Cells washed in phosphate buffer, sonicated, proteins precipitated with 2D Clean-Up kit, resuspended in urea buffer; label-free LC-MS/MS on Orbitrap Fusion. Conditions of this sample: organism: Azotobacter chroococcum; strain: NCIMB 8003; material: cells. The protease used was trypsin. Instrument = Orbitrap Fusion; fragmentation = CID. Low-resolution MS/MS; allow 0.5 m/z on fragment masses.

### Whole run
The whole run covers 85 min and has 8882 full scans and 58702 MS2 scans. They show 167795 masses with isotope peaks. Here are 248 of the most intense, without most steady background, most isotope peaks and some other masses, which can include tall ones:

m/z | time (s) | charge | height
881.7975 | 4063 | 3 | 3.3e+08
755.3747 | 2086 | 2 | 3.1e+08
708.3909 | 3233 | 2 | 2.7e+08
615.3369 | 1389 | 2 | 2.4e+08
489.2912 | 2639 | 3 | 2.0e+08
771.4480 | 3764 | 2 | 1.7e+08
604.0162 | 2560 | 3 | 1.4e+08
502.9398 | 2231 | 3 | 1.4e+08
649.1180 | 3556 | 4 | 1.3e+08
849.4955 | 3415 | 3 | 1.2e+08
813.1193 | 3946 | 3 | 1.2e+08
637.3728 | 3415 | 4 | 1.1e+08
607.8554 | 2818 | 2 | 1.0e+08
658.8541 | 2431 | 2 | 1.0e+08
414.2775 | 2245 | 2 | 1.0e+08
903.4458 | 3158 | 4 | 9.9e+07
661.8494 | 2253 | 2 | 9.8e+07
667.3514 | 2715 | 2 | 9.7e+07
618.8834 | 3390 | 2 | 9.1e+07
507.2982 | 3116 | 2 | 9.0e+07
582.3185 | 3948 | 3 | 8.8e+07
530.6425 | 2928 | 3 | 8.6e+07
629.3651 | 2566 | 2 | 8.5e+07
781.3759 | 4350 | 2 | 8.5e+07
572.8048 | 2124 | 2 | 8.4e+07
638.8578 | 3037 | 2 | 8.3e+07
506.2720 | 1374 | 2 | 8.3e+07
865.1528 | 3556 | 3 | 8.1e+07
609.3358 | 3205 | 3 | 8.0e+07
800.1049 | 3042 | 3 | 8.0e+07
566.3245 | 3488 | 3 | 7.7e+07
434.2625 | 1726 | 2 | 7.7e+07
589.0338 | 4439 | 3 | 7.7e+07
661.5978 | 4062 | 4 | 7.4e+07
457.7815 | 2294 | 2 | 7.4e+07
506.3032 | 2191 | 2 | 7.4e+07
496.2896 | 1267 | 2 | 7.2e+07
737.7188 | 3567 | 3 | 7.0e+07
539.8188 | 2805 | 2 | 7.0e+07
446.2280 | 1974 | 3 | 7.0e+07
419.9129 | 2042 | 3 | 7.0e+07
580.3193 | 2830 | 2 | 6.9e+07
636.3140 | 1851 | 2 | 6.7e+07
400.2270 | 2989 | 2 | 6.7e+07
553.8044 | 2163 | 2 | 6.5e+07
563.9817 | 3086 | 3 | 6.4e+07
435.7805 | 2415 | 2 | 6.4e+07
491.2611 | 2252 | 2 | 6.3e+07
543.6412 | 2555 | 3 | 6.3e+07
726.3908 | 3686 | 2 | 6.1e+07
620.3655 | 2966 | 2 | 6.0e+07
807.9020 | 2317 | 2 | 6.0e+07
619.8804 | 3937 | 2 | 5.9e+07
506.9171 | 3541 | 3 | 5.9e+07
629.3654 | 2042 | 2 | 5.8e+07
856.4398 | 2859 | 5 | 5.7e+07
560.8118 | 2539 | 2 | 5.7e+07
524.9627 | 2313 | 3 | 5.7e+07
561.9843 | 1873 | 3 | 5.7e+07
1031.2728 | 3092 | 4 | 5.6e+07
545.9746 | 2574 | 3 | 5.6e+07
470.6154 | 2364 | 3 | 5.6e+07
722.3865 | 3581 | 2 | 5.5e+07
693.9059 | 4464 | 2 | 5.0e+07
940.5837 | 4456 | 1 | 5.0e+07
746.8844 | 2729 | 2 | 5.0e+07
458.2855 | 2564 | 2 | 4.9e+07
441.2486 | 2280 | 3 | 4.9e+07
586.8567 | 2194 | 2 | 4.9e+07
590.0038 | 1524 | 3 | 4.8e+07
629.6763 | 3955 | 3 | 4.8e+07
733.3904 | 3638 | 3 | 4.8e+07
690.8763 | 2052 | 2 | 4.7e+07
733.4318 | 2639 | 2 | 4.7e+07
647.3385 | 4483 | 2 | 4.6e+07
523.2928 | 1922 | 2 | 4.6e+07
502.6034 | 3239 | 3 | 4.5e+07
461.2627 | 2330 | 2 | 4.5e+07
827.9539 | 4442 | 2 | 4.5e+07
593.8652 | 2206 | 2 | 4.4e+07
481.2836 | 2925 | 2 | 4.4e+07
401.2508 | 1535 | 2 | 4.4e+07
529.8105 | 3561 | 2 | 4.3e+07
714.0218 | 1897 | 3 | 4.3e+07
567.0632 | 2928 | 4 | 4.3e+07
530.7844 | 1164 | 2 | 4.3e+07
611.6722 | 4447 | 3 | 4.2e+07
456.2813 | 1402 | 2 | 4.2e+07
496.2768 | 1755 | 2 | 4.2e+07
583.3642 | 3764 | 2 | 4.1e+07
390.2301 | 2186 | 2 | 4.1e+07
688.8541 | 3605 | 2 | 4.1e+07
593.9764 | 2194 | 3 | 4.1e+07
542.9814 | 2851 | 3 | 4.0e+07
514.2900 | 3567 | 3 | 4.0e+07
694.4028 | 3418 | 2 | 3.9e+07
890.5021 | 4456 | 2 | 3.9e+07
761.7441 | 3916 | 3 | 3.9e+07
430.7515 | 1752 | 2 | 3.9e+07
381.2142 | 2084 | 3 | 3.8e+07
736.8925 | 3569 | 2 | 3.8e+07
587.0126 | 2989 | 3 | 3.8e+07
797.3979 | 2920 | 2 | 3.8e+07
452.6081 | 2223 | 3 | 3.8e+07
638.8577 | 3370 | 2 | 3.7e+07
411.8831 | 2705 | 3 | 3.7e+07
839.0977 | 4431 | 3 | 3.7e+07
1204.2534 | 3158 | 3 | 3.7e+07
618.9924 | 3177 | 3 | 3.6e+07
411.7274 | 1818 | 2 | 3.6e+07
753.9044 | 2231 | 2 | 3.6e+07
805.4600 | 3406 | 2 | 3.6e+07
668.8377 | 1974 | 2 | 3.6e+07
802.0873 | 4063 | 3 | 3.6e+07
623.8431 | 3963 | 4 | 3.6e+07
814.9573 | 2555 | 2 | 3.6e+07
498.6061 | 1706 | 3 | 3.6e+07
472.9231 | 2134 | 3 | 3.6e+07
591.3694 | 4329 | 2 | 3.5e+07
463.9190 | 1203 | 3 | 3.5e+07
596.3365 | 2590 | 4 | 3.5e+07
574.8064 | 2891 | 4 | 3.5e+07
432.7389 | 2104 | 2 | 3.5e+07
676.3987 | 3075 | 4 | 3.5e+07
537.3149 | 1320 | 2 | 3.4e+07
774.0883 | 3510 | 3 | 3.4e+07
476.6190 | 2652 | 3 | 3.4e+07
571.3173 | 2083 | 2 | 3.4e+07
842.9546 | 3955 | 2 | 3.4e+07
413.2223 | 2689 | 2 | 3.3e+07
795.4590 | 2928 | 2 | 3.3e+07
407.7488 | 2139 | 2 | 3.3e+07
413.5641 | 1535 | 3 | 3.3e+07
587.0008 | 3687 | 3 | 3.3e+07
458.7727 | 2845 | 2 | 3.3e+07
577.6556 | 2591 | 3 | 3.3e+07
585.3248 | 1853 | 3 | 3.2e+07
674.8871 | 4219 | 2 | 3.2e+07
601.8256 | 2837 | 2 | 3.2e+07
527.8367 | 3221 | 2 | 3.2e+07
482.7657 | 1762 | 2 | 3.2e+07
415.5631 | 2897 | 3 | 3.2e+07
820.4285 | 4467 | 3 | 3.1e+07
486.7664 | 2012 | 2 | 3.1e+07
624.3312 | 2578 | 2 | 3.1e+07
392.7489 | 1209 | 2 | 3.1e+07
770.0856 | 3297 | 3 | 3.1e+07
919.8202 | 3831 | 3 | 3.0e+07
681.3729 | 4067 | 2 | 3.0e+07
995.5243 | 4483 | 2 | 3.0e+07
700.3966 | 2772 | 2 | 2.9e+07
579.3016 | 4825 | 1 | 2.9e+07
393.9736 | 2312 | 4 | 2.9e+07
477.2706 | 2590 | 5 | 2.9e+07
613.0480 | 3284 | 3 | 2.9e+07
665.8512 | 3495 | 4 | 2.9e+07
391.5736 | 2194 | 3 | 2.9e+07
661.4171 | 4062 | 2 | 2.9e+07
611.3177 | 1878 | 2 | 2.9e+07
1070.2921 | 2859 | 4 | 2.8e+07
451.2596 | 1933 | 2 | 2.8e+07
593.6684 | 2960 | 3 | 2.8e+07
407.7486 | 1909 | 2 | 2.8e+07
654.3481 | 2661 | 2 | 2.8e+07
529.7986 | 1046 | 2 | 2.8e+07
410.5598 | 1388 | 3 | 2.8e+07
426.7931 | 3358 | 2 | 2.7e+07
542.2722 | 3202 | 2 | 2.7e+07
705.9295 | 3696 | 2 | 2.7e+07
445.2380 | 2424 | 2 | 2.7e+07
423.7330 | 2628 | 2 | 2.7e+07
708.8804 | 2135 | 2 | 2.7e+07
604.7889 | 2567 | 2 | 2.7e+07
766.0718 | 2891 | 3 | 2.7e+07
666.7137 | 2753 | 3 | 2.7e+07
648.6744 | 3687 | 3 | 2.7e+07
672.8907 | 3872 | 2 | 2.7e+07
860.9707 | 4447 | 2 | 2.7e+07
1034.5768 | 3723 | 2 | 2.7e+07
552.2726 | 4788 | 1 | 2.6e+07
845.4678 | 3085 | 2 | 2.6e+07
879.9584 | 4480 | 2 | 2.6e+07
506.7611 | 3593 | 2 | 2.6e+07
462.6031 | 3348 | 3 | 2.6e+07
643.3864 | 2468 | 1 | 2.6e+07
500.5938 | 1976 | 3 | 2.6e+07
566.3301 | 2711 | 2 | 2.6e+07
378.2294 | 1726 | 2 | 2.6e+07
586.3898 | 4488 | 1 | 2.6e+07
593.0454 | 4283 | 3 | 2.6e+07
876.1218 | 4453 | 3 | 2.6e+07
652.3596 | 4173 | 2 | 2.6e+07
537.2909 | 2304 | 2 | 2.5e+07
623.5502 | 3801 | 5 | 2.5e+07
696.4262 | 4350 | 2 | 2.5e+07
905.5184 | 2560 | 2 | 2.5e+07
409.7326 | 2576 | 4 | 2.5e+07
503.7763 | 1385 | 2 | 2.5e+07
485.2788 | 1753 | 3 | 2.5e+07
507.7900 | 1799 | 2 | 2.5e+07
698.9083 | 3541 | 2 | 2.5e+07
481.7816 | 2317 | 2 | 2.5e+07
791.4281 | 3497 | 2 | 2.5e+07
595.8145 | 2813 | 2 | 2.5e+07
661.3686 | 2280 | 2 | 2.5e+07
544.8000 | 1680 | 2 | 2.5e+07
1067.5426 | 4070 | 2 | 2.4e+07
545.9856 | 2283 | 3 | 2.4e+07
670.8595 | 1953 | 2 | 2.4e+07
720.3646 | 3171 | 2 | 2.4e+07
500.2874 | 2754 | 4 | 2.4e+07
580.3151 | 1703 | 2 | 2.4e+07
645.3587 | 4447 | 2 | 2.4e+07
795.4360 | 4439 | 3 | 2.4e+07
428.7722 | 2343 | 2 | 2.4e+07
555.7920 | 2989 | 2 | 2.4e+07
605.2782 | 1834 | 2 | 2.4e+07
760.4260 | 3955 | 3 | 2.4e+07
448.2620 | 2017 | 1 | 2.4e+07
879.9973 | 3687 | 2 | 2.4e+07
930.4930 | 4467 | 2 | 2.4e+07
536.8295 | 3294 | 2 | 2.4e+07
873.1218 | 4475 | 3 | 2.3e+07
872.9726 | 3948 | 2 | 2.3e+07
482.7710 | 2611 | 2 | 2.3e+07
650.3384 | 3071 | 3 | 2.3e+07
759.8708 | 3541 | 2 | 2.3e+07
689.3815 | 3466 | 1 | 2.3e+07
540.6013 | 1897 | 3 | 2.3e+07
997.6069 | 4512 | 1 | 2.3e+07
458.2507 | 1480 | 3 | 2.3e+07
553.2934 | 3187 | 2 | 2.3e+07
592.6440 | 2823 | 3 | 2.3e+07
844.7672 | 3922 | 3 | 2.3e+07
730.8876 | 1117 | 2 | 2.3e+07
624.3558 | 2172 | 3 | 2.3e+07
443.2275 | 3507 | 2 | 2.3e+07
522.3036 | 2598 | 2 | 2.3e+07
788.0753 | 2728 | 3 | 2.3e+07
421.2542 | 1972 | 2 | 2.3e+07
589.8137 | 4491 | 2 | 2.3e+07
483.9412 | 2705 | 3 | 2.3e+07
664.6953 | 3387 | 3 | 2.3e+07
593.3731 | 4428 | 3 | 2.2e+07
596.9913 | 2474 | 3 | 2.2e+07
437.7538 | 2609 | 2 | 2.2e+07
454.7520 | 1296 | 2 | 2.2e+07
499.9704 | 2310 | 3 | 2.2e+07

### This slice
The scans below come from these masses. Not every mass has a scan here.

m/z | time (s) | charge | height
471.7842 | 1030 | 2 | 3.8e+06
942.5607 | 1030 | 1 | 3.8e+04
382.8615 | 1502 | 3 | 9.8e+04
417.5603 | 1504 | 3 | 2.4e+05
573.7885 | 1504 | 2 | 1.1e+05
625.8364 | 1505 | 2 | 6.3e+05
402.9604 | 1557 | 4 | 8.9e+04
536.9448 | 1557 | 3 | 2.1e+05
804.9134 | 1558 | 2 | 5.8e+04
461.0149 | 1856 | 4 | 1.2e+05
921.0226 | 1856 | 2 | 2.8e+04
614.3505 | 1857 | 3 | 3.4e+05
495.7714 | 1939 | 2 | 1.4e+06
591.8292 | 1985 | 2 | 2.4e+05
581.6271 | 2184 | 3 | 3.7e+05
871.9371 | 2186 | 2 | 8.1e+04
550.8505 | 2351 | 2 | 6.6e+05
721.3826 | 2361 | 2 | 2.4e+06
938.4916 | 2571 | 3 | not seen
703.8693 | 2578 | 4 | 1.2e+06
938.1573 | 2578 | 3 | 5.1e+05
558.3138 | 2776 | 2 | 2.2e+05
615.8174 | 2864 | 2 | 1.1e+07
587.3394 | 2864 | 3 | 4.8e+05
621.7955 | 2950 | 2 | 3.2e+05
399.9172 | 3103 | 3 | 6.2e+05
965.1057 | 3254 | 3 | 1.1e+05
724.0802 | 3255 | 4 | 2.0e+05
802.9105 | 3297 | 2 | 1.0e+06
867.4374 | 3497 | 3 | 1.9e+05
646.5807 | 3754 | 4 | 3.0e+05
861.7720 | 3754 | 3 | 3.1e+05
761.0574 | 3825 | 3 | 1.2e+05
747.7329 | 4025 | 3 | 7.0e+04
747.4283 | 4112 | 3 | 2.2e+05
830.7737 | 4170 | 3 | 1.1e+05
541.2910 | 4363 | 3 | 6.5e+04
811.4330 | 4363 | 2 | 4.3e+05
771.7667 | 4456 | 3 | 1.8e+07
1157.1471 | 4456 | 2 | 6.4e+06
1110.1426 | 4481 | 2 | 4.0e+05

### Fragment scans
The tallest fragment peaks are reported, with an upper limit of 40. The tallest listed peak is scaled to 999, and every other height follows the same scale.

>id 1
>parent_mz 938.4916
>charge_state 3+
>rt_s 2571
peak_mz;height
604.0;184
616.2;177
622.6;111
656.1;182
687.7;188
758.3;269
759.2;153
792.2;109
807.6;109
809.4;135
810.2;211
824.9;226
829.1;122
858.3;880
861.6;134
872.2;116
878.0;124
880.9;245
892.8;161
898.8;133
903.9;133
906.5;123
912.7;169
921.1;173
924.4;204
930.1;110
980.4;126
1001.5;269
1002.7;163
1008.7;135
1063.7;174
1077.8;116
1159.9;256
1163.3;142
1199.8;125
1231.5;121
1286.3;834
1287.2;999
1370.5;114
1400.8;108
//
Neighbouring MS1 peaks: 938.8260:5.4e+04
Top candidate: LKPVGEVC(cam)VAGQEC(cam)KGVATAAAGAAGGGAR with an M+1 precursor (fairly confident, 90%)
Peak assignments: 616.2 [y8+], 758.3 [y10+], 1001.5 [y13+], 880.9 [y20++], 1159.9 [y25++], 1286.3 [y28++], 906.5 [b17++], 1063.7 [b21++], 1163.3 [b24++], 759.2 [y10+ 13C], 1002.7 [y13+ 13C]

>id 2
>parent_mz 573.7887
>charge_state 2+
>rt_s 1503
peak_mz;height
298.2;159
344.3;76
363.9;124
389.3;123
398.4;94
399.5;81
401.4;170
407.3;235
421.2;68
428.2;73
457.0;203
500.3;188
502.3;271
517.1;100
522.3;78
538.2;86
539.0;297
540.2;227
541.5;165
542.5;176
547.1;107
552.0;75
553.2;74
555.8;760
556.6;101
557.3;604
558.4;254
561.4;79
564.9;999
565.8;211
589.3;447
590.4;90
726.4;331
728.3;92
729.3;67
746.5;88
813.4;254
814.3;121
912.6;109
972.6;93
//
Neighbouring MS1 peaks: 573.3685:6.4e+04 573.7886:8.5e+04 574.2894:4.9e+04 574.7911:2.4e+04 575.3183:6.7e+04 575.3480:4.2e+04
Top candidate: FSVSHSTPER (confident, 99%)
Peak assignments: 401.4 [y3+], 502.3 [y4+], 589.3 [y5+], 726.4 [y6+], 363.9 [y6++], 813.4 [y7+], 407.3 [y7++], 912.6 [y8+], 457.0 [y8++], 500.3 [y9++], 421.2 [b4+], 746.5 [b7+], 972.6 [b9+], 728.3 [b7-H2O+], 564.9 [p-H2O++], 590.4 [y5+ 13C], 814.3 [y7+ 13C]

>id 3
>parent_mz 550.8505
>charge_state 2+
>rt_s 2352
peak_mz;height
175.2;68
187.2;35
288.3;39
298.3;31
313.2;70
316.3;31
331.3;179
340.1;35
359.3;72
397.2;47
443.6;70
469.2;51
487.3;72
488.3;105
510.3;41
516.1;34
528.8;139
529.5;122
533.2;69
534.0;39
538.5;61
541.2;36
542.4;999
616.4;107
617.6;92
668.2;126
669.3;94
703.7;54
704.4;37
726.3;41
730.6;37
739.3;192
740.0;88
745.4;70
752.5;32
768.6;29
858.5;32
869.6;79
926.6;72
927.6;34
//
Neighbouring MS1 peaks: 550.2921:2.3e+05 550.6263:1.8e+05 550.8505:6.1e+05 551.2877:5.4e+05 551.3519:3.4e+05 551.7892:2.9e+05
Top candidate: TITVLIERR (confident, 98%)
Peak assignments: 175.2 [y1+], 331.3 [y2+], 316.3 [b3+], 926.6 [b8+], 313.2 [y2-H2O+], 768.6 [y6-NH3+], 869.6 [y7-NH3+], 298.3 [b3-H2O+], 397.2 [b4-H2O+], 510.3 [b5-H2O+], 752.5 [b7-H2O+], 187.2 [a2+], 288.3 [a3+], 927.6 [b8+ 13C]

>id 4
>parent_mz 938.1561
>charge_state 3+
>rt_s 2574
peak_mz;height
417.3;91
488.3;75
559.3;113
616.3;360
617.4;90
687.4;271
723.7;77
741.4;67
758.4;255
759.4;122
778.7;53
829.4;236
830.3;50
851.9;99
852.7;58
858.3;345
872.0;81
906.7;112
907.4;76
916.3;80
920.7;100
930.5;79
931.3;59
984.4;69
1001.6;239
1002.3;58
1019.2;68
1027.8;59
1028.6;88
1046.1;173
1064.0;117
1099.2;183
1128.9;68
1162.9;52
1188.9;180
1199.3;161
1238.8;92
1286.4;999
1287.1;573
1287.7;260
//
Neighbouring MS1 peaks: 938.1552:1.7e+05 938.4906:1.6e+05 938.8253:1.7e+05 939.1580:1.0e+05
Top candidate: LKPVGEVC(cam)VAGQEC(cam)KGVATAAAGAAGGGAR (fairly confident, 90%)
Peak assignments: 417.3 [y5+], 488.3 [y6+], 559.3 [y7+], 616.3 [y8+], 687.4 [y9+], 758.4 [y10+], 829.4 [y11+], 930.5 [y12+], 1001.6 [y13+], 851.9 [y19++], 916.3 [y21++], 1286.4 [y28++], 906.7 [b17++], 1099.2 [b22++], 741.4 [y10-NH3+], 984.4 [y13-NH3+], 1019.2 [b20-H2O++], 617.4 [y8+ 13C], 759.4 [y10+ 13C], 830.3 [y11+ 13C], 931.3 [y12+ 13C]

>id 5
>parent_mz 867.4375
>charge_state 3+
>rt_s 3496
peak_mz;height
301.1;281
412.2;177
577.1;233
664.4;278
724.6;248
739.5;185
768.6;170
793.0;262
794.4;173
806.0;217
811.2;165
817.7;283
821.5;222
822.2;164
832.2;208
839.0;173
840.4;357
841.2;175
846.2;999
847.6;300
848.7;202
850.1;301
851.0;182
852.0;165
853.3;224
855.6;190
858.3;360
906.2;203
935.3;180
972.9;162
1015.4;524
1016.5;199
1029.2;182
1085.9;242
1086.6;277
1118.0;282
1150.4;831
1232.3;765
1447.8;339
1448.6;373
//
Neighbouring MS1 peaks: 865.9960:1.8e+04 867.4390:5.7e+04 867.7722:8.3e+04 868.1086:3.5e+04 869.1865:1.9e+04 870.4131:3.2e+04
Top candidate: HYEIIFLVHPDQSEQVGGM(ox)VER with an M+1 precursor (leaning, 80%); else HYEIIFLVHPDQ(deam)SEQVGGM(ox)VER (doubtful, 10%)
Peak assignments (first sequence): 664.4 [y6+], 1447.8 [y13+], 724.6 [y13++], 793.0 [y14++], 972.9 [y17++], 1029.2 [y18++], 1085.9 [y19++], 1150.4 [y20++], 821.5 [y21+++], 301.1 [b2+], 1015.4 [b8+], 577.1 [b9++], 412.2 [b3-H2O+], 846.2 [b14-H2O++], 1016.5 [b8+ 13C], 1448.6 [y13+ 13C]

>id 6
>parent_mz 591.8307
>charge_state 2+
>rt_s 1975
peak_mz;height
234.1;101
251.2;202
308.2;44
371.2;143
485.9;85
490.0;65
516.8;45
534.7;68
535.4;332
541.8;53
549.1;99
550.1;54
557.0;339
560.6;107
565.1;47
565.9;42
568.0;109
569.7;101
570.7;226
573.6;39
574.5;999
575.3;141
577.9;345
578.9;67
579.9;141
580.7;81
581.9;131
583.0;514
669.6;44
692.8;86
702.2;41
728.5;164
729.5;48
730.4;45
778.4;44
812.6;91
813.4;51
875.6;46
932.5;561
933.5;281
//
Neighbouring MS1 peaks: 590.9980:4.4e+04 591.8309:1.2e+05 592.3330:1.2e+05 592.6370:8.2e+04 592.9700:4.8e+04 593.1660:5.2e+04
Top candidate: LHGYNNLPVR (fairly confident, 90%)
Peak assignments: 371.2 [y3+], 875.6 [y7+], 932.5 [y8+], 535.4 [y9++], 251.2 [b2+], 308.2 [b3+], 812.6 [b7+], 583.0 [p-H2O++], 933.5 [y8+ 13C]

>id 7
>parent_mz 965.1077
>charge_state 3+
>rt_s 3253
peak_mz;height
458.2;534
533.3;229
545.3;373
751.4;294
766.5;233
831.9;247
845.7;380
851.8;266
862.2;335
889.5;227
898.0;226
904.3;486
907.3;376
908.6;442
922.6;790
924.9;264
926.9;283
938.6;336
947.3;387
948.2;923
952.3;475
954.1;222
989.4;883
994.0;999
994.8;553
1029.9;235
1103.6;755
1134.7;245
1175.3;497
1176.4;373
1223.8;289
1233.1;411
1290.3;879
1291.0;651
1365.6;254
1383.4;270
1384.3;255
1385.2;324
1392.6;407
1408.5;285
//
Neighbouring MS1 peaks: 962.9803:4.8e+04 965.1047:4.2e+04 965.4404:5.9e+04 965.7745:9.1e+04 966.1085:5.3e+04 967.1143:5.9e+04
Top candidate: KWDMQFAPSIC(cam)HGC(cam)SVGC(cam)NISPGER (fairly confident, 90%)
Peak assignments: 458.2 [y4+], 545.3 [y5+], 989.4 [y9+], 1392.6 [y13+], 994.0 [y18++], 1029.9 [y19++], 1290.3 [y23++], 1383.4 [y24++], 922.6 [y24+++], 751.4 [b12++], 533.3 [a4+], 907.3 [b24+++ or b7+], 1175.3 [b20++ or y11+]

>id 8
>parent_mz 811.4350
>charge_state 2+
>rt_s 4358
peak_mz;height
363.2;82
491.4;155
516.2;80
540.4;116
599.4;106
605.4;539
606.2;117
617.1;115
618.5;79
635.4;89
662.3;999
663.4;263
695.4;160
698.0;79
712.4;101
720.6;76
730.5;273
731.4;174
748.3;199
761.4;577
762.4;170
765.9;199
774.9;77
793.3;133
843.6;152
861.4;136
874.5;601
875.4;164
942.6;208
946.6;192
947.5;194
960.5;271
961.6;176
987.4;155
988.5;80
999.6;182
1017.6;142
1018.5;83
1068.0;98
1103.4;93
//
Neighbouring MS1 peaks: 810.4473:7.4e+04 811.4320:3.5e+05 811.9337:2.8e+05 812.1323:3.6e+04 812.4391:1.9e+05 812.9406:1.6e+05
Top candidate: TLSFDAIIVGGGGAGMR (fairly confident, 90%)
Peak assignments: 363.2 [y3+], 491.4 [y5+], 605.4 [y7+], 662.3 [y8+], 761.4 [y9+], 874.5 [y10+], 987.4 [y11+], 635.4 [b6+], 748.3 [b7+], 861.4 [b8+], 960.5 [b9+], 1017.6 [b10+], 618.5 [b6-NH3+], 730.5 [b7-H2O+], 843.6 [b8-H2O+], 942.6 [b9-H2O+], 999.6 [b10-H2O+], 720.6 [a7+], 606.2 [y7+ 13C], 663.4 [y8+ 13C], 762.4 [y9+ 13C], 875.4 [y10+ 13C], 961.6 [b9+ 13C], 988.5 [y11+ 13C], 1018.5 [b10+ 13C]

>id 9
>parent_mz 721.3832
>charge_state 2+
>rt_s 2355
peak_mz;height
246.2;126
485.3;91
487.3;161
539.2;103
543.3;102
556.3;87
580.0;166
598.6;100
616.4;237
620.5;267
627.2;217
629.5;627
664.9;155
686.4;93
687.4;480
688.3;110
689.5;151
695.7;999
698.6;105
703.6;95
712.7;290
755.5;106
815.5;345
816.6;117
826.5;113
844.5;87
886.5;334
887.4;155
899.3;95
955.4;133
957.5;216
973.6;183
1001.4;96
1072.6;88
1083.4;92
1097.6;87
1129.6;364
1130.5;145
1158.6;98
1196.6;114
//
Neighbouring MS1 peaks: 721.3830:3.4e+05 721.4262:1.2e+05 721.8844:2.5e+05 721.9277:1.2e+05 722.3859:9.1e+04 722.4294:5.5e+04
Top candidate: LAQGDAAQAEQLAR (confident, 99%)
Peak assignments: 246.2 [y2+], 487.3 [y4+], 616.4 [y5+], 687.4 [y6+], 815.5 [y7+], 886.5 [y8+], 957.5 [y9+], 1072.6 [y10+], 1129.6 [y11+], 629.5 [y12++], 664.9 [y13++], 485.3 [b5+], 556.3 [b6+], 627.2 [b7+], 755.5 [b8+], 826.5 [b9+], 955.4 [b10+], 1083.4 [b11+], 1196.6 [b12+], 620.5 [y12-H2O++], 712.7 [p-H2O++], 688.3 [y6+ 13C], 816.6 [y7+ 13C], 887.4 [y8+ 13C], 1130.5 [y11+ 13C]

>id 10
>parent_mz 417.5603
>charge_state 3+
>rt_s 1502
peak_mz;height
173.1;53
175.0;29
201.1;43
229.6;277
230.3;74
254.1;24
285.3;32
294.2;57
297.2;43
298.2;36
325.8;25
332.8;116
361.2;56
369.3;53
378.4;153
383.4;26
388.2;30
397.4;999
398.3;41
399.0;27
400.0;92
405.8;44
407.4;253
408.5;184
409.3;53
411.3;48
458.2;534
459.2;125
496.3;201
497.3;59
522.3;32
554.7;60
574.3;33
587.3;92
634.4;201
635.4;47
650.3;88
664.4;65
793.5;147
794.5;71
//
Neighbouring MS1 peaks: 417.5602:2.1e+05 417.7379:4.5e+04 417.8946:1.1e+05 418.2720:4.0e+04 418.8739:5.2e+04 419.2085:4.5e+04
Top candidate: RPLEPAEPGER (confident, 99%)
Peak assignments: 175.0 [y1+], 361.2 [y3+], 458.2 [y4+], 229.6 [y4++], 587.3 [y5+], 294.2 [y5++], 378.4 [y7++], 254.1 [b2+], 496.3 [b4+], 297.2 [b5++], 664.4 [b6+], 332.8 [b6++], 793.5 [b7+], 397.4 [b7++], 459.2 [y4+ 13C], 497.3 [b4+ 13C], 794.5 [b7+ 13C]

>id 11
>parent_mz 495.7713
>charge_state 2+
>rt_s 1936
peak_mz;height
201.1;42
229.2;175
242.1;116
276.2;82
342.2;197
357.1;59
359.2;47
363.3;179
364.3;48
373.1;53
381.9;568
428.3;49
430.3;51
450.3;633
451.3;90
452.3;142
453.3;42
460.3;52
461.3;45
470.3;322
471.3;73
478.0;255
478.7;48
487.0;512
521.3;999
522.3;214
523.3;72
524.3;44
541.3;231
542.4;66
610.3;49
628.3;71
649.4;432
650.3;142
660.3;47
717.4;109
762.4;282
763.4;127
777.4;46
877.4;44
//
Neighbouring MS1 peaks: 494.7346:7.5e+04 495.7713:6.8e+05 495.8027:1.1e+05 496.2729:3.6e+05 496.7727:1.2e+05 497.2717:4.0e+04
Top candidate: LDLQASSTR (confident, 99%)
Peak assignments: 276.2 [y2+], 363.3 [y3+], 450.3 [y4+], 521.3 [y5+], 649.4 [y6+], 762.4 [y7+], 381.9 [y7++], 877.4 [y8+], 229.2 [b2+], 342.2 [b3+], 470.3 [b4+], 541.3 [b5+], 628.3 [b6+], 452.3 [b4-H2O+], 610.3 [b6-H2O+], 201.1 [a2+], 487.0 [p-H2O++], 364.3 [y3+ 13C], 451.3 [y4+ 13C], 471.3 [b4+ 13C], 522.3 [y5+ 13C], 542.4 [b5+ 13C], 650.3 [y6+ 13C], 763.4 [y7+ 13C]

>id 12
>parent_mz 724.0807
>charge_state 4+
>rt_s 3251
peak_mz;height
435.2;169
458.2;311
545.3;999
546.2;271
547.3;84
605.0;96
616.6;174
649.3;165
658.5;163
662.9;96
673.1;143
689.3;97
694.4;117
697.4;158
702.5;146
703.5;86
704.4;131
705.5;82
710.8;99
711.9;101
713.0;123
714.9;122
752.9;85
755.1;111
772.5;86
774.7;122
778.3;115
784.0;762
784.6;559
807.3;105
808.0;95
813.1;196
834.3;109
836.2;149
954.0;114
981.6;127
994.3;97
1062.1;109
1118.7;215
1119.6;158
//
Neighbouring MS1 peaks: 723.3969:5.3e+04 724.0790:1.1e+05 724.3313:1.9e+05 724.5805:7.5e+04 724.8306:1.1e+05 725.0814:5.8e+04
The same neutral mass as scan 7, in a different charge state and at about the same time. Shared peaks include scan 7's y4+, y5+ and y18++.
Top candidate: KWDMQFAPSIC(cam)HGC(cam)SVGC(cam)NISPGER (fairly confident, 90%)
Peak assignments: 458.2 [y4+], 545.3 [y5+], 658.5 [y6+], 772.5 [y7+], 994.3 [y18++], 689.3 [b5+], 981.6 [b17++], 1118.7 [b19++], 784.0 [b20+++], 546.2 [y5+ 13C]

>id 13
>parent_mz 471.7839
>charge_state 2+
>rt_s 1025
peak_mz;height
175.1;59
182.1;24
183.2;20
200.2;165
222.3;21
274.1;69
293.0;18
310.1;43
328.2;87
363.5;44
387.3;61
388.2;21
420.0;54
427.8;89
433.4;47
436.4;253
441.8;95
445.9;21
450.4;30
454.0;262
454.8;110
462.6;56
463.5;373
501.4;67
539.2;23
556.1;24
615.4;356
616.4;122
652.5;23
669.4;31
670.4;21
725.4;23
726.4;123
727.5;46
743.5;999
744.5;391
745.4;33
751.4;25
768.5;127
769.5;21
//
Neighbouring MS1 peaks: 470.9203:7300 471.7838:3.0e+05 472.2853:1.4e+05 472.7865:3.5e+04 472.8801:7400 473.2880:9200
Top candidate: AKQNNLVR (confident, 99%)
Peak assignments: 175.1 [y1+], 274.1 [y2+], 387.3 [y3+], 501.4 [y4+], 615.4 [y5+], 743.5 [y6+], 436.4 [y7++], 200.2 [b2+], 328.2 [b3+], 669.4 [b6+], 768.5 [b7+], 725.4 [y6-H2O+], 726.4 [y6-NH3+], 182.1 [b2-H2O+], 183.2 [b2-NH3+], 310.1 [b3-H2O+], 751.4 [b7-NH3+], 388.2 [y3+ 13C], 616.4 [y5+ 13C], 727.5 [y6-NH3+ 13C], 744.5 [y6+ 13C], 769.5 [b7+ 13C]

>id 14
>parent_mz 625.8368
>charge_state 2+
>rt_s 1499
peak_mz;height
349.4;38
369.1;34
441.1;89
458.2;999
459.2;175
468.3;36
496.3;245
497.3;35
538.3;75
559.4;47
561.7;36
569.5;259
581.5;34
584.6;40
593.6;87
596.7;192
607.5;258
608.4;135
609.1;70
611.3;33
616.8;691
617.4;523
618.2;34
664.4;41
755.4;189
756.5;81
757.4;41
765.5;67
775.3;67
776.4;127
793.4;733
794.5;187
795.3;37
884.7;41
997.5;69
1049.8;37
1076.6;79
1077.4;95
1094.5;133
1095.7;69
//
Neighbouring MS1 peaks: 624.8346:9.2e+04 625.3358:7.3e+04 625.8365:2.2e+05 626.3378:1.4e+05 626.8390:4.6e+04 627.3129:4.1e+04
The same neutral mass as scan 10, in a different charge state and at about the same time. Shared peaks include that scan's b4+, b6+, b7+ and y4+.
Top candidate: RPLEPAEPGER (confident, 99%)
Peak assignments: 458.2 [y4+], 755.4 [y7+], 997.5 [y9+], 1094.5 [y10+], 496.3 [b4+], 664.4 [b6+], 793.4 [b7+], 441.1 [y4-NH3+], 1077.4 [y10-NH3+], 349.4 [b3-H2O+], 775.3 [b7-H2O+], 776.4 [b7-NH3+], 468.3 [a4+], 765.5 [a7+], 616.8 [p-H2O++], 459.2 [y4+ 13C], 497.3 [b4+ 13C], 756.5 [y7+ 13C], 794.5 [b7+ 13C]

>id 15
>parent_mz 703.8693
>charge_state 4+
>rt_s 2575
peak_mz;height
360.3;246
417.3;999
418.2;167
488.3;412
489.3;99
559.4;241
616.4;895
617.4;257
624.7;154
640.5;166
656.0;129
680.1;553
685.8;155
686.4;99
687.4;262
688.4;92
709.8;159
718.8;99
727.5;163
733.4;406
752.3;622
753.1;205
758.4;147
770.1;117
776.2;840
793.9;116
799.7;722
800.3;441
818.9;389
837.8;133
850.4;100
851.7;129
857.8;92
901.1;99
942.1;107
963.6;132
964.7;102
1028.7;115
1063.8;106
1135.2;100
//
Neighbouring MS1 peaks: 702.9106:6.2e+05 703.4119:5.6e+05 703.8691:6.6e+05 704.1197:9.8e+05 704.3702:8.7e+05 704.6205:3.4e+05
Same neutral mass as scan 4, at another charge and at about the same time. Recurring here: scan 4's y5+, y6+, y7+, y8+, y9+ and y10+.
Top candidate: LKPVGEVC(cam)VAGQEC(cam)KGVATAAAGAAGGGAR (fairly confident, 90%)
Peak assignments: 360.3 [y4+], 417.3 [y5+], 488.3 [y6+], 559.4 [y7+], 616.4 [y8+], 687.4 [y9+], 758.4 [y10+], 942.1 [b18++], 685.8 [b20+++], 1063.8 [b21++], 733.4 [b22+++], 752.3 [b23+++], 776.2 [b24+++], 799.7 [b25+++], 837.8 [b27+++], 418.2 [y5+ 13C], 489.3 [y6+ 13C], 617.4 [y8+ 13C], 688.4 [y9+ 13C]

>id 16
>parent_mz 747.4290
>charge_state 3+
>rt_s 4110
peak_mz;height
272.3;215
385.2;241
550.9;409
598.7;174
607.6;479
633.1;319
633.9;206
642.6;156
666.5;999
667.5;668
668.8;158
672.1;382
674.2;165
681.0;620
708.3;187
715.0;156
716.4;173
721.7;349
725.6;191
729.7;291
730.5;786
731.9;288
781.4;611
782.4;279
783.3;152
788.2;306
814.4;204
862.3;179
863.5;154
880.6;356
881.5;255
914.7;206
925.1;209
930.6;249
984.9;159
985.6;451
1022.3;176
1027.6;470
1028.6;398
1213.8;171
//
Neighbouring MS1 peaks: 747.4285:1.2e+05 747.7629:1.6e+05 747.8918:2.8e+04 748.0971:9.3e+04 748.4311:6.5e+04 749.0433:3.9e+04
Top candidate: TLASLRGGTNEIFVDPALIPR (fairly confident, 90%)
Peak assignments: 272.3 [y2+], 385.2 [y3+], 666.5 [y6+], 781.4 [y7+], 880.6 [y8+], 1027.6 [y9+], 550.9 [b11++], 1213.8 [b12+], 607.6 [b12++], 681.0 [b13++], 730.5 [b14++], 788.2 [b15++], 984.9 [b19++], 672.1 [b13-H2O++], 782.4 [y7+ 13C], 881.5 [y8+ 13C]

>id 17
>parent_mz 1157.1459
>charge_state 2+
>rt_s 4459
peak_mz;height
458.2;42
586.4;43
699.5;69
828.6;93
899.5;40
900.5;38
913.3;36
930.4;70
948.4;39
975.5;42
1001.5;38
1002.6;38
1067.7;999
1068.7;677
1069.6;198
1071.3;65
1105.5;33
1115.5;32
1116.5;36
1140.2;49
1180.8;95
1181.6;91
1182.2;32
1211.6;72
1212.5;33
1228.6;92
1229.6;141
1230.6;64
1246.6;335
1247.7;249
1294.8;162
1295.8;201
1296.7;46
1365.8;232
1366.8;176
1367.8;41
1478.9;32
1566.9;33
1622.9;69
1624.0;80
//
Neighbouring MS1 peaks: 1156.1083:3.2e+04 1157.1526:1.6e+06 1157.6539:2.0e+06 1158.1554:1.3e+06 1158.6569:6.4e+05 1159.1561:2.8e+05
Top candidate: TAVGSFQGSLANIPAAELGAAVIR (confident, 99%)
Peak assignments: 458.2 [y4+], 586.4 [y6+], 699.5 [y7+], 828.6 [y8+], 899.5 [y9+], 1067.7 [y11+], 1180.8 [y12+], 1294.8 [y13+], 1365.8 [y14+], 1478.9 [y15+], 1622.9 [y17+], 1071.3 [y22++], 948.4 [b10+], 1246.6 [b13+], 930.4 [b10-H2O+], 1001.5 [b11-H2O+], 1002.6 [b11-NH3+], 1115.5 [b12-H2O+], 1116.5 [b12-NH3+], 1228.6 [b13-H2O+], 1229.6 [b13-NH3+], 1105.5 [a12+], 1068.7 [y11+ 13C], 1230.6 [b13-NH3+ 13C], 1247.7 [b13+ 13C], 1366.8 [y14+ 13C], 1624.0 [y17+ 13C]

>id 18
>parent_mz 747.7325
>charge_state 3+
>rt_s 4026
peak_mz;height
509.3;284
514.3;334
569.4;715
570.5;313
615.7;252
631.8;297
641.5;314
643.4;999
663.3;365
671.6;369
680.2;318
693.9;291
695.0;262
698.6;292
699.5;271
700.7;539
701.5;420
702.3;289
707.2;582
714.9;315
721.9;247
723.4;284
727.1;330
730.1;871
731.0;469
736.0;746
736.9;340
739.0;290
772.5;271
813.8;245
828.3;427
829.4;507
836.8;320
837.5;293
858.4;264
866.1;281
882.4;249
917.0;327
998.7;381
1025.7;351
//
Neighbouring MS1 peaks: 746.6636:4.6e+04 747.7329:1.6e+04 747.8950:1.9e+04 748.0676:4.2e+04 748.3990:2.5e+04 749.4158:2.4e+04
Top candidate: SSASLSHLVLDTNSEMPLIAR (fairly confident, 90%)
Peak assignments: 569.4 [y5+], 700.7 [y6+], 829.4 [y7+], 680.2 [y12++], 730.1 [y13++], 882.4 [b9+], 663.3 [b13++], 707.2 [b14++], 836.8 [b16++], 998.7 [y18++ or b19++], 570.5 [y5+ 13C]

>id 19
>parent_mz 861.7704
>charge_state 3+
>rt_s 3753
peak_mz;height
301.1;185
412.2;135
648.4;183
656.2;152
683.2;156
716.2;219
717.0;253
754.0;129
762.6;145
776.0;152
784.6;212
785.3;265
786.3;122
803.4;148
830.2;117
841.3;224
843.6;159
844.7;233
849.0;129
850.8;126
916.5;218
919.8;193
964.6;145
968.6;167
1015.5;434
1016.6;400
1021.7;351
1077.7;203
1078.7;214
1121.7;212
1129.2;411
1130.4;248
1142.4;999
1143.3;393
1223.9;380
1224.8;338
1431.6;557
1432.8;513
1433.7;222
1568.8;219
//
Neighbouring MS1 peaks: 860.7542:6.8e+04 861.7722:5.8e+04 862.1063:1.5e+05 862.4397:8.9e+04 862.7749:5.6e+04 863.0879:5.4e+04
Top candidate: HYEIIFLVHPDQSEQVGGMVER (fairly confident, 90%)
Peak assignments: 648.4 [y6+], 1431.6 [y13+], 716.2 [y13++], 1568.8 [y14+], 784.6 [y14++], 964.6 [y17++], 1077.7 [y19++], 1142.4 [y20++], 1223.9 [y21++], 301.1 [b2+], 656.2 [b5+], 803.4 [b6+], 916.5 [b7+], 1015.5 [b8+], 683.2 [b11++], 968.6 [b16++], 776.0 [y14-H2O++], 412.2 [b3-H2O+], 1432.8 [y13+ 13C]

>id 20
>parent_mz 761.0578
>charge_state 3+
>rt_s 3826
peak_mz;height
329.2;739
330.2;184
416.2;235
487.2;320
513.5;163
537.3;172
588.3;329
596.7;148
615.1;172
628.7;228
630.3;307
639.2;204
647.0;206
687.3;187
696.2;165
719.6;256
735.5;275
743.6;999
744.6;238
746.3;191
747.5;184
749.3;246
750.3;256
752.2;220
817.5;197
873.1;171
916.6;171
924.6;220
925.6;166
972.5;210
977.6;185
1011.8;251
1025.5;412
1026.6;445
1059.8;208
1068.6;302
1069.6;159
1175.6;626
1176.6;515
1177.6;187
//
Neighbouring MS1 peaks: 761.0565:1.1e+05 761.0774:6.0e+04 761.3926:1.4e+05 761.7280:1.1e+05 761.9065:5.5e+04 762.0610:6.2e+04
Top candidate: GPDADKFLQGQVTC(cam)NLNYLK (fairly confident, 90%)
Peak assignments: 537.3 [y4+], 924.6 [y7+], 1025.5 [y8+], 513.5 [y8++], 719.6 [y12++], 972.5 [b9+], 487.2 [b9++], 628.7 [b12++], 873.1 [b16++], 1011.8 [b18++], 750.3 [b14-H2O++], 925.6 [y7+ 13C]

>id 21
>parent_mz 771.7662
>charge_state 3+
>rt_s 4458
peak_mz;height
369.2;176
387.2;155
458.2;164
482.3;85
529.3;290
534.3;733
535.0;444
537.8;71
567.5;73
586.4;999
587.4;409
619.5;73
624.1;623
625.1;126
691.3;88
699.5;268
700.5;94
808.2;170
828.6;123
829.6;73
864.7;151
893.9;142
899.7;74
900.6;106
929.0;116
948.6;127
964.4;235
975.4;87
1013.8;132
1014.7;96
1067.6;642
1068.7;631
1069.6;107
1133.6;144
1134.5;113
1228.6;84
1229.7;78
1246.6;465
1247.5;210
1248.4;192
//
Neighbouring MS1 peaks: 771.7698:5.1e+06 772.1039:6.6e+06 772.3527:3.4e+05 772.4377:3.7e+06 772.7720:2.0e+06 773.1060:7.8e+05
The same neutral mass as scan 17, in a different charge state and at about the same time. Recurring here: that scan's b10+, b13+, y4+, y6+, y7+, y8+, y9+ and y11+.
Top candidate: TAVGSFQGSLANIPAAELGAAVIR (fairly confident, 90%)
Peak assignments: 387.2 [y3+], 458.2 [y4+], 529.3 [y5+], 586.4 [y6+], 699.5 [y7+], 828.6 [y8+], 899.7 [y9+], 1067.6 [y11+], 534.3 [y11++], 691.3 [b7+], 948.6 [b10+], 1133.6 [b12+], 567.5 [b12++], 1246.6 [b13+], 624.1 [b13++], 808.2 [b17++], 864.7 [b18++], 964.4 [b21++], 1013.8 [b22++], 587.4 [y6+ 13C], 700.5 [y7+ 13C], 829.6 [y8+ 13C], 1134.5 [b12+ 13C], 1247.5 [b13+ 13C]

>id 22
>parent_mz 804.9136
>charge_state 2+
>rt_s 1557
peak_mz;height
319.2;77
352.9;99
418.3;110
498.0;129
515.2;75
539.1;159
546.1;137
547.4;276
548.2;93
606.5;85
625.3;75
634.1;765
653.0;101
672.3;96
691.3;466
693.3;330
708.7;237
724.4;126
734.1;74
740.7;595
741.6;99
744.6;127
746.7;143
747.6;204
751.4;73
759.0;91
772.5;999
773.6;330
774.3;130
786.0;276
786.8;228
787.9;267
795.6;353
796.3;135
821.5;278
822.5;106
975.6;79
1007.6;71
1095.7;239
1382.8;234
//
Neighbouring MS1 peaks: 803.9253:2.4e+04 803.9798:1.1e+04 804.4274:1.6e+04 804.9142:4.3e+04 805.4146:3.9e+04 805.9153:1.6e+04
Top candidate: VQDGDSADKFKVSGR (confident, 99%)
Peak assignments: 319.2 [y3+], 418.3 [y4+], 546.1 [y5+], 693.3 [y6+], 821.5 [y7+], 1007.6 [y9+], 634.1 [y12++], 691.3 [y13++], 515.2 [b5+], 498.0 [b5-NH3+], 795.6 [p-H2O++], 822.5 [y7+ 13C]

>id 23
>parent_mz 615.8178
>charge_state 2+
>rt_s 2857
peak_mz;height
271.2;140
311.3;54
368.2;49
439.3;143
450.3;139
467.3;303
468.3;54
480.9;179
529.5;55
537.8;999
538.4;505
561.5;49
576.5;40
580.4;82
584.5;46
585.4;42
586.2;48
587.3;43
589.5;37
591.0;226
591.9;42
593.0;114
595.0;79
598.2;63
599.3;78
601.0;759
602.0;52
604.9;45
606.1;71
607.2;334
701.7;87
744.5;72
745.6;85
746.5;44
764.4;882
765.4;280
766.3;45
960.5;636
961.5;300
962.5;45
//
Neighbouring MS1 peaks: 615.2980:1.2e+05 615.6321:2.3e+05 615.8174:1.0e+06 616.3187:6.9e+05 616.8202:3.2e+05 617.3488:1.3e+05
Top candidate: GVNPVPFETDR (confident, 99%)
Peak assignments: 764.4 [y6+], 960.5 [y8+], 480.9 [y8++], 537.8 [y9++], 271.2 [b3+], 368.2 [b4+], 467.3 [b5+], 450.3 [b5-NH3+], 439.3 [a5+], 607.2 [p-H2O++], 468.3 [b5+ 13C], 765.4 [y6+ 13C], 961.5 [y8+ 13C]

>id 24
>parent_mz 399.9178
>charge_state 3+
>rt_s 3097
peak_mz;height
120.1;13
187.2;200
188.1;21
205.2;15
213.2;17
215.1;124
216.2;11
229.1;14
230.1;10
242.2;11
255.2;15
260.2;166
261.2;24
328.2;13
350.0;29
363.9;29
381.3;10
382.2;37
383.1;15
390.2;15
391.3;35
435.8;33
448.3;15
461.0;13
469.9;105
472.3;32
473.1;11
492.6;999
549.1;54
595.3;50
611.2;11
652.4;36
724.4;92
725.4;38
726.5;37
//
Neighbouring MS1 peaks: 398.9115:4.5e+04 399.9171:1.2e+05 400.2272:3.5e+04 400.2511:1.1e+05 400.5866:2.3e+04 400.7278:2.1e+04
Top candidate: TLLERIPDLK (confident, 99%)
Peak assignments: 260.2 [y2+], 472.3 [y4+], 435.8 [y7++], 492.6 [y8++], 549.1 [y9++], 215.1 [b2+], 363.9 [b6++], 469.9 [b8++], 724.4 [y6-NH3+], 595.3 [b5-H2O+], 187.2 [a2+], 473.1 [y4+ 13C], 725.4 [y6-NH3+ 13C]

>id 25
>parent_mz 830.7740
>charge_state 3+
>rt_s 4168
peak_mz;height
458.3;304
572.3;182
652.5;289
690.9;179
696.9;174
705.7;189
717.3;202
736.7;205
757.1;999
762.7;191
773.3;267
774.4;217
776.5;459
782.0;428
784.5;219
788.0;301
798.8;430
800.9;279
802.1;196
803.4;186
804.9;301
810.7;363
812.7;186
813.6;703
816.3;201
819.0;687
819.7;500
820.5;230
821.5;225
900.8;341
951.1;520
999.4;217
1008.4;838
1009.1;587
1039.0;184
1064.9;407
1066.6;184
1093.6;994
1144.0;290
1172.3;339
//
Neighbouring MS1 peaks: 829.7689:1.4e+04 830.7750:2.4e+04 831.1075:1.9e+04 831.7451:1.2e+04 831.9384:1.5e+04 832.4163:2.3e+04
Top candidate: FGTGLNTEAILVEDDRLGEAIEK (fairly confident, 90%)
Peak assignments: 800.9 [y14++], 900.8 [y16++], 951.1 [y17++], 1008.4 [y18++], 1064.9 [y19++], 1144.0 [y21++], 762.7 [y21+++], 1172.3 [y22++], 782.0 [y22+++], 803.4 [b8-NH3+], 458.3 [y8++ or b5-H2O+], 572.3 [b6-H2O+ or y5-NH3+]

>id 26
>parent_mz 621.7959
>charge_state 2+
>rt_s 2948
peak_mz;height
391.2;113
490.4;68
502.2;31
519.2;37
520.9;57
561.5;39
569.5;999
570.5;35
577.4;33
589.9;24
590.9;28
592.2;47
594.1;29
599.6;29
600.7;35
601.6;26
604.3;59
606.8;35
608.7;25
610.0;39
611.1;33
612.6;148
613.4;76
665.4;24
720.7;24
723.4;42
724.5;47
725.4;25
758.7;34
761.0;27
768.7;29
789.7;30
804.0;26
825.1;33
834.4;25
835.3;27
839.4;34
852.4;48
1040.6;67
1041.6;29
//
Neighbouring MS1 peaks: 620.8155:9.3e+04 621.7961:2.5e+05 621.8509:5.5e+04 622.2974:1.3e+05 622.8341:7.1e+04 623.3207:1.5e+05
Top candidate: SDSNDYAVMLK (confident, 99%)
Peak assignments: 391.2 [y3+], 490.4 [y4+], 561.5 [y5+], 724.5 [y6+], 839.4 [y7+], 1040.6 [y9+], 519.2 [b5+], 852.4 [b8+], 569.5 [y10-H2O++], 502.2 [b5-NH3+], 834.4 [b8-H2O+], 835.3 [b8-NH3+], 612.6 [p-H2O++], 725.4 [y6+ 13C], 1041.6 [y9+ 13C]

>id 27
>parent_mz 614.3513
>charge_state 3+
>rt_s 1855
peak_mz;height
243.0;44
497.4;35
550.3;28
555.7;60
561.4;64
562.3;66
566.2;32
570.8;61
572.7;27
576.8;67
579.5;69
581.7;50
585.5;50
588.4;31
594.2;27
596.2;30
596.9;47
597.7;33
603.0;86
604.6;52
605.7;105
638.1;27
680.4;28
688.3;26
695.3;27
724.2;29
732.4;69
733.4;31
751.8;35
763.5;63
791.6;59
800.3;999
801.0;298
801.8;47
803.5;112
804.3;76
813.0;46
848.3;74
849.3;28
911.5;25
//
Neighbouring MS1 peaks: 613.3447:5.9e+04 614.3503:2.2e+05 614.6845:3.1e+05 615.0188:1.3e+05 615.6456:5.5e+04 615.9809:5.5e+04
Top candidate: GGKPLNLTEKAESQAVAK (confident, 99%)
Peak assignments: 603.0 [y6+], 732.4 [y7+], 800.3 [y15++], 243.0 [b3+], 680.4 [b7+], 803.5 [y8+ or b16-H2O++], 733.4 [y7+ 13C]

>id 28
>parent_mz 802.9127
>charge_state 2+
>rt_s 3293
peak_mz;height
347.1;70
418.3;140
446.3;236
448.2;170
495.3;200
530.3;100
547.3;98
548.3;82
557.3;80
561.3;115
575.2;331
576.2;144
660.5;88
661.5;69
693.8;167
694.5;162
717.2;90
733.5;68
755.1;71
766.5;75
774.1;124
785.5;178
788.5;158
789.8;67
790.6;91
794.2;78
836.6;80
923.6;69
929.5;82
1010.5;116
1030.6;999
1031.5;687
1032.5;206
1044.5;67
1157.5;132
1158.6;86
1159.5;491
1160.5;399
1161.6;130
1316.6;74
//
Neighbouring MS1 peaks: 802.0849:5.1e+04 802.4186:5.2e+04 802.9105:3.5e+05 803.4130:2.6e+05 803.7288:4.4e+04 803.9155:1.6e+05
Top candidate: AFAGVEPDSAVISADR (fairly confident, 90%)
Peak assignments: 448.2 [y4+], 561.3 [y5+], 660.5 [y6+], 1030.6 [y10+], 1159.5 [y11+], 693.8 [y14++], 347.1 [b4+], 446.3 [b5+], 575.2 [b6+], 1044.5 [b11+], 1157.5 [b12+], 557.3 [b6-H2O+], 418.3 [a5+], 547.3 [a6+], 576.2 [b6+ 13C], 1031.5 [y10+ 13C], 1158.6 [b12+ 13C], 1160.5 [y11+ 13C]

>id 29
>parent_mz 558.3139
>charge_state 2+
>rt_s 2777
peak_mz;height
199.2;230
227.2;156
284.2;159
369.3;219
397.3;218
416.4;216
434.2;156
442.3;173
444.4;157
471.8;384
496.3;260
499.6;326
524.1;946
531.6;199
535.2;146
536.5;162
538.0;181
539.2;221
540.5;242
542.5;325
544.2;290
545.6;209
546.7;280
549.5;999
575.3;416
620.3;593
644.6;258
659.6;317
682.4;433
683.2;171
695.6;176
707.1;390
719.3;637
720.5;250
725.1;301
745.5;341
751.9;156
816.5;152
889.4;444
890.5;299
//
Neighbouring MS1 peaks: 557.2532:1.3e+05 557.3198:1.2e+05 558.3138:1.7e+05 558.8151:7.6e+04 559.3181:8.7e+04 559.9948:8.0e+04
Top candidate: LGEATDLIQR (fairly confident, 90%)
Peak assignments: 416.4 [y3+], 644.6 [y5+], 745.5 [y6+], 816.5 [y7+], 682.4 [b7-H2O+], 549.5 [p-H2O++]

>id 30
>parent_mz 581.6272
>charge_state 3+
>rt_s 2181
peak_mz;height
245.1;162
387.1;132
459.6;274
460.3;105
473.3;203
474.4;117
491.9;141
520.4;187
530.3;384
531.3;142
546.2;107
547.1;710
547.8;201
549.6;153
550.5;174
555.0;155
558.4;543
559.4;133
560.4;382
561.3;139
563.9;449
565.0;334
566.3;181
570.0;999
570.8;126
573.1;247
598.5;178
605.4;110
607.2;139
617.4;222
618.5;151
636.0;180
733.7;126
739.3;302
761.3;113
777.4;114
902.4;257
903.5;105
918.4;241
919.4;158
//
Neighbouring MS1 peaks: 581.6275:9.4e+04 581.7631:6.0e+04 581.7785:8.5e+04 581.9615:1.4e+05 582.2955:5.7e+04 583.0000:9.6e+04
Top candidate: ADDPRLDGAAGSSGGALGR (fairly confident, 90%)
Peak assignments: 473.3 [y5+], 530.3 [y6+], 617.4 [y7+], 761.3 [y9+], 558.4 [y18+++], 491.9 [b10++], 520.4 [b11++], 563.9 [b12++], 607.2 [b13++], 636.0 [b14++], 531.3 [y6+ 13C]

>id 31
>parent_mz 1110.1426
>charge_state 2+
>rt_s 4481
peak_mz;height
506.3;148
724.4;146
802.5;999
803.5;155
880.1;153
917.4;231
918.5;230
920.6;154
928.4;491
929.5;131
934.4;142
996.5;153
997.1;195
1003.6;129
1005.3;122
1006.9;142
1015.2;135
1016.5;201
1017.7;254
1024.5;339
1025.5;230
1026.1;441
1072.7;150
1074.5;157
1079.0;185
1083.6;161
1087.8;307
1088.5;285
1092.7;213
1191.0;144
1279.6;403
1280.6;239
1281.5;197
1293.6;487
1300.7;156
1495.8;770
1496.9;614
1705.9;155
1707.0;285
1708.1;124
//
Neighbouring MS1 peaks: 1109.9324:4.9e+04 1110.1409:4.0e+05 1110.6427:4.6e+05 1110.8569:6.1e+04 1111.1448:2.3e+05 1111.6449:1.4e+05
Top candidate: ILEASPIPVLVAVDPAGAPYAR (fairly confident, 90%)
Peak assignments: 506.3 [y4+], 802.5 [y8+], 917.4 [y9+], 1016.5 [y10+], 1087.8 [y11+], 1495.8 [y15+], 1705.9 [y17+], 997.1 [y20++], 724.4 [b7+], 920.6 [b9+], 1496.9 [y15+ 13C]

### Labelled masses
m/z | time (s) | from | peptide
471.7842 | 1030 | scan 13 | AKQNNLVR
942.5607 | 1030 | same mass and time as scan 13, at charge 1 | AKQNNLVR
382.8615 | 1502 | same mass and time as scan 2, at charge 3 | FSVSHSTPER
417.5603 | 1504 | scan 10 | RPLEPAEPGER
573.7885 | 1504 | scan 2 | FSVSHSTPER
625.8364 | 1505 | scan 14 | RPLEPAEPGER
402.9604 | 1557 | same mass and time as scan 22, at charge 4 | VQDGDSADKFKVSGR
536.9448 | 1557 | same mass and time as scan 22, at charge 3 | VQDGDSADKFKVSGR
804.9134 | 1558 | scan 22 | VQDGDSADKFKVSGR
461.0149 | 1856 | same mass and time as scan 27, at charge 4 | GGKPLNLTEKAESQAVAK
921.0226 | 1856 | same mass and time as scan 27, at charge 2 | GGKPLNLTEKAESQAVAK
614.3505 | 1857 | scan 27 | GGKPLNLTEKAESQAVAK
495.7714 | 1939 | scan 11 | LDLQASSTR
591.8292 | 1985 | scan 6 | LHGYNNLPVR
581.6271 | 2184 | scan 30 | ADDPRLDGAAGSSGGALGR
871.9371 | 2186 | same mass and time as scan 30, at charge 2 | ADDPRLDGAAGSSGGALGR
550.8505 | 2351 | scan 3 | TITVLIERR
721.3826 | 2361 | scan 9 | LAQGDAAQAEQLAR
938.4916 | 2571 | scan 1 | LKPVGEVC(cam)VAGQEC(cam)KGVATAAAGAAGGGAR with an M+1 precursor
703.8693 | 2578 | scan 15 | LKPVGEVC(cam)VAGQEC(cam)KGVATAAAGAAGGGAR
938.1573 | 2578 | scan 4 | LKPVGEVC(cam)VAGQEC(cam)KGVATAAAGAAGGGAR
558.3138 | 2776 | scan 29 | LGEATDLIQR
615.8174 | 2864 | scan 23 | GVNPVPFETDR
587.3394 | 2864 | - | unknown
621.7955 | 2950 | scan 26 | SDSNDYAVMLK
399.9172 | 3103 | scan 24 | TLLERIPDLK
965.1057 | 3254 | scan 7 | KWDMQFAPSIC(cam)HGC(cam)SVGC(cam)NISPGER
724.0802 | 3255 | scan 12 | KWDMQFAPSIC(cam)HGC(cam)SVGC(cam)NISPGER
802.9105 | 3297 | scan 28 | AFAGVEPDSAVISADR
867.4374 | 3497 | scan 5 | HYEIIFLVHPDQSEQVGGM(ox)VER with an M+1 precursor (uncertain)
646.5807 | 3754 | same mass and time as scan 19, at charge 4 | HYEIIFLVHPDQSEQVGGMVER
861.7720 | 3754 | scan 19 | HYEIIFLVHPDQSEQVGGMVER
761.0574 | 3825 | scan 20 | GPDADKFLQGQVTC(cam)NLNYLK
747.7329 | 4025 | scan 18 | SSASLSHLVLDTNSEMPLIAR
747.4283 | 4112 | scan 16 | TLASLRGGTNEIFVDPALIPR
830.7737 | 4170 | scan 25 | FGTGLNTEAILVEDDRLGEAIEK
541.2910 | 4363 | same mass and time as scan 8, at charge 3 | TLSFDAIIVGGGGAGMR
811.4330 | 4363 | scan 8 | TLSFDAIIVGGGGAGMR
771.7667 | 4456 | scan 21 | TAVGSFQGSLANIPAAELGAAVIR
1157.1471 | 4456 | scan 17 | TAVGSFQGSLANIPAAELGAAVIR
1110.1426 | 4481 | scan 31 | ILEASPIPVLVAVDPAGAPYAR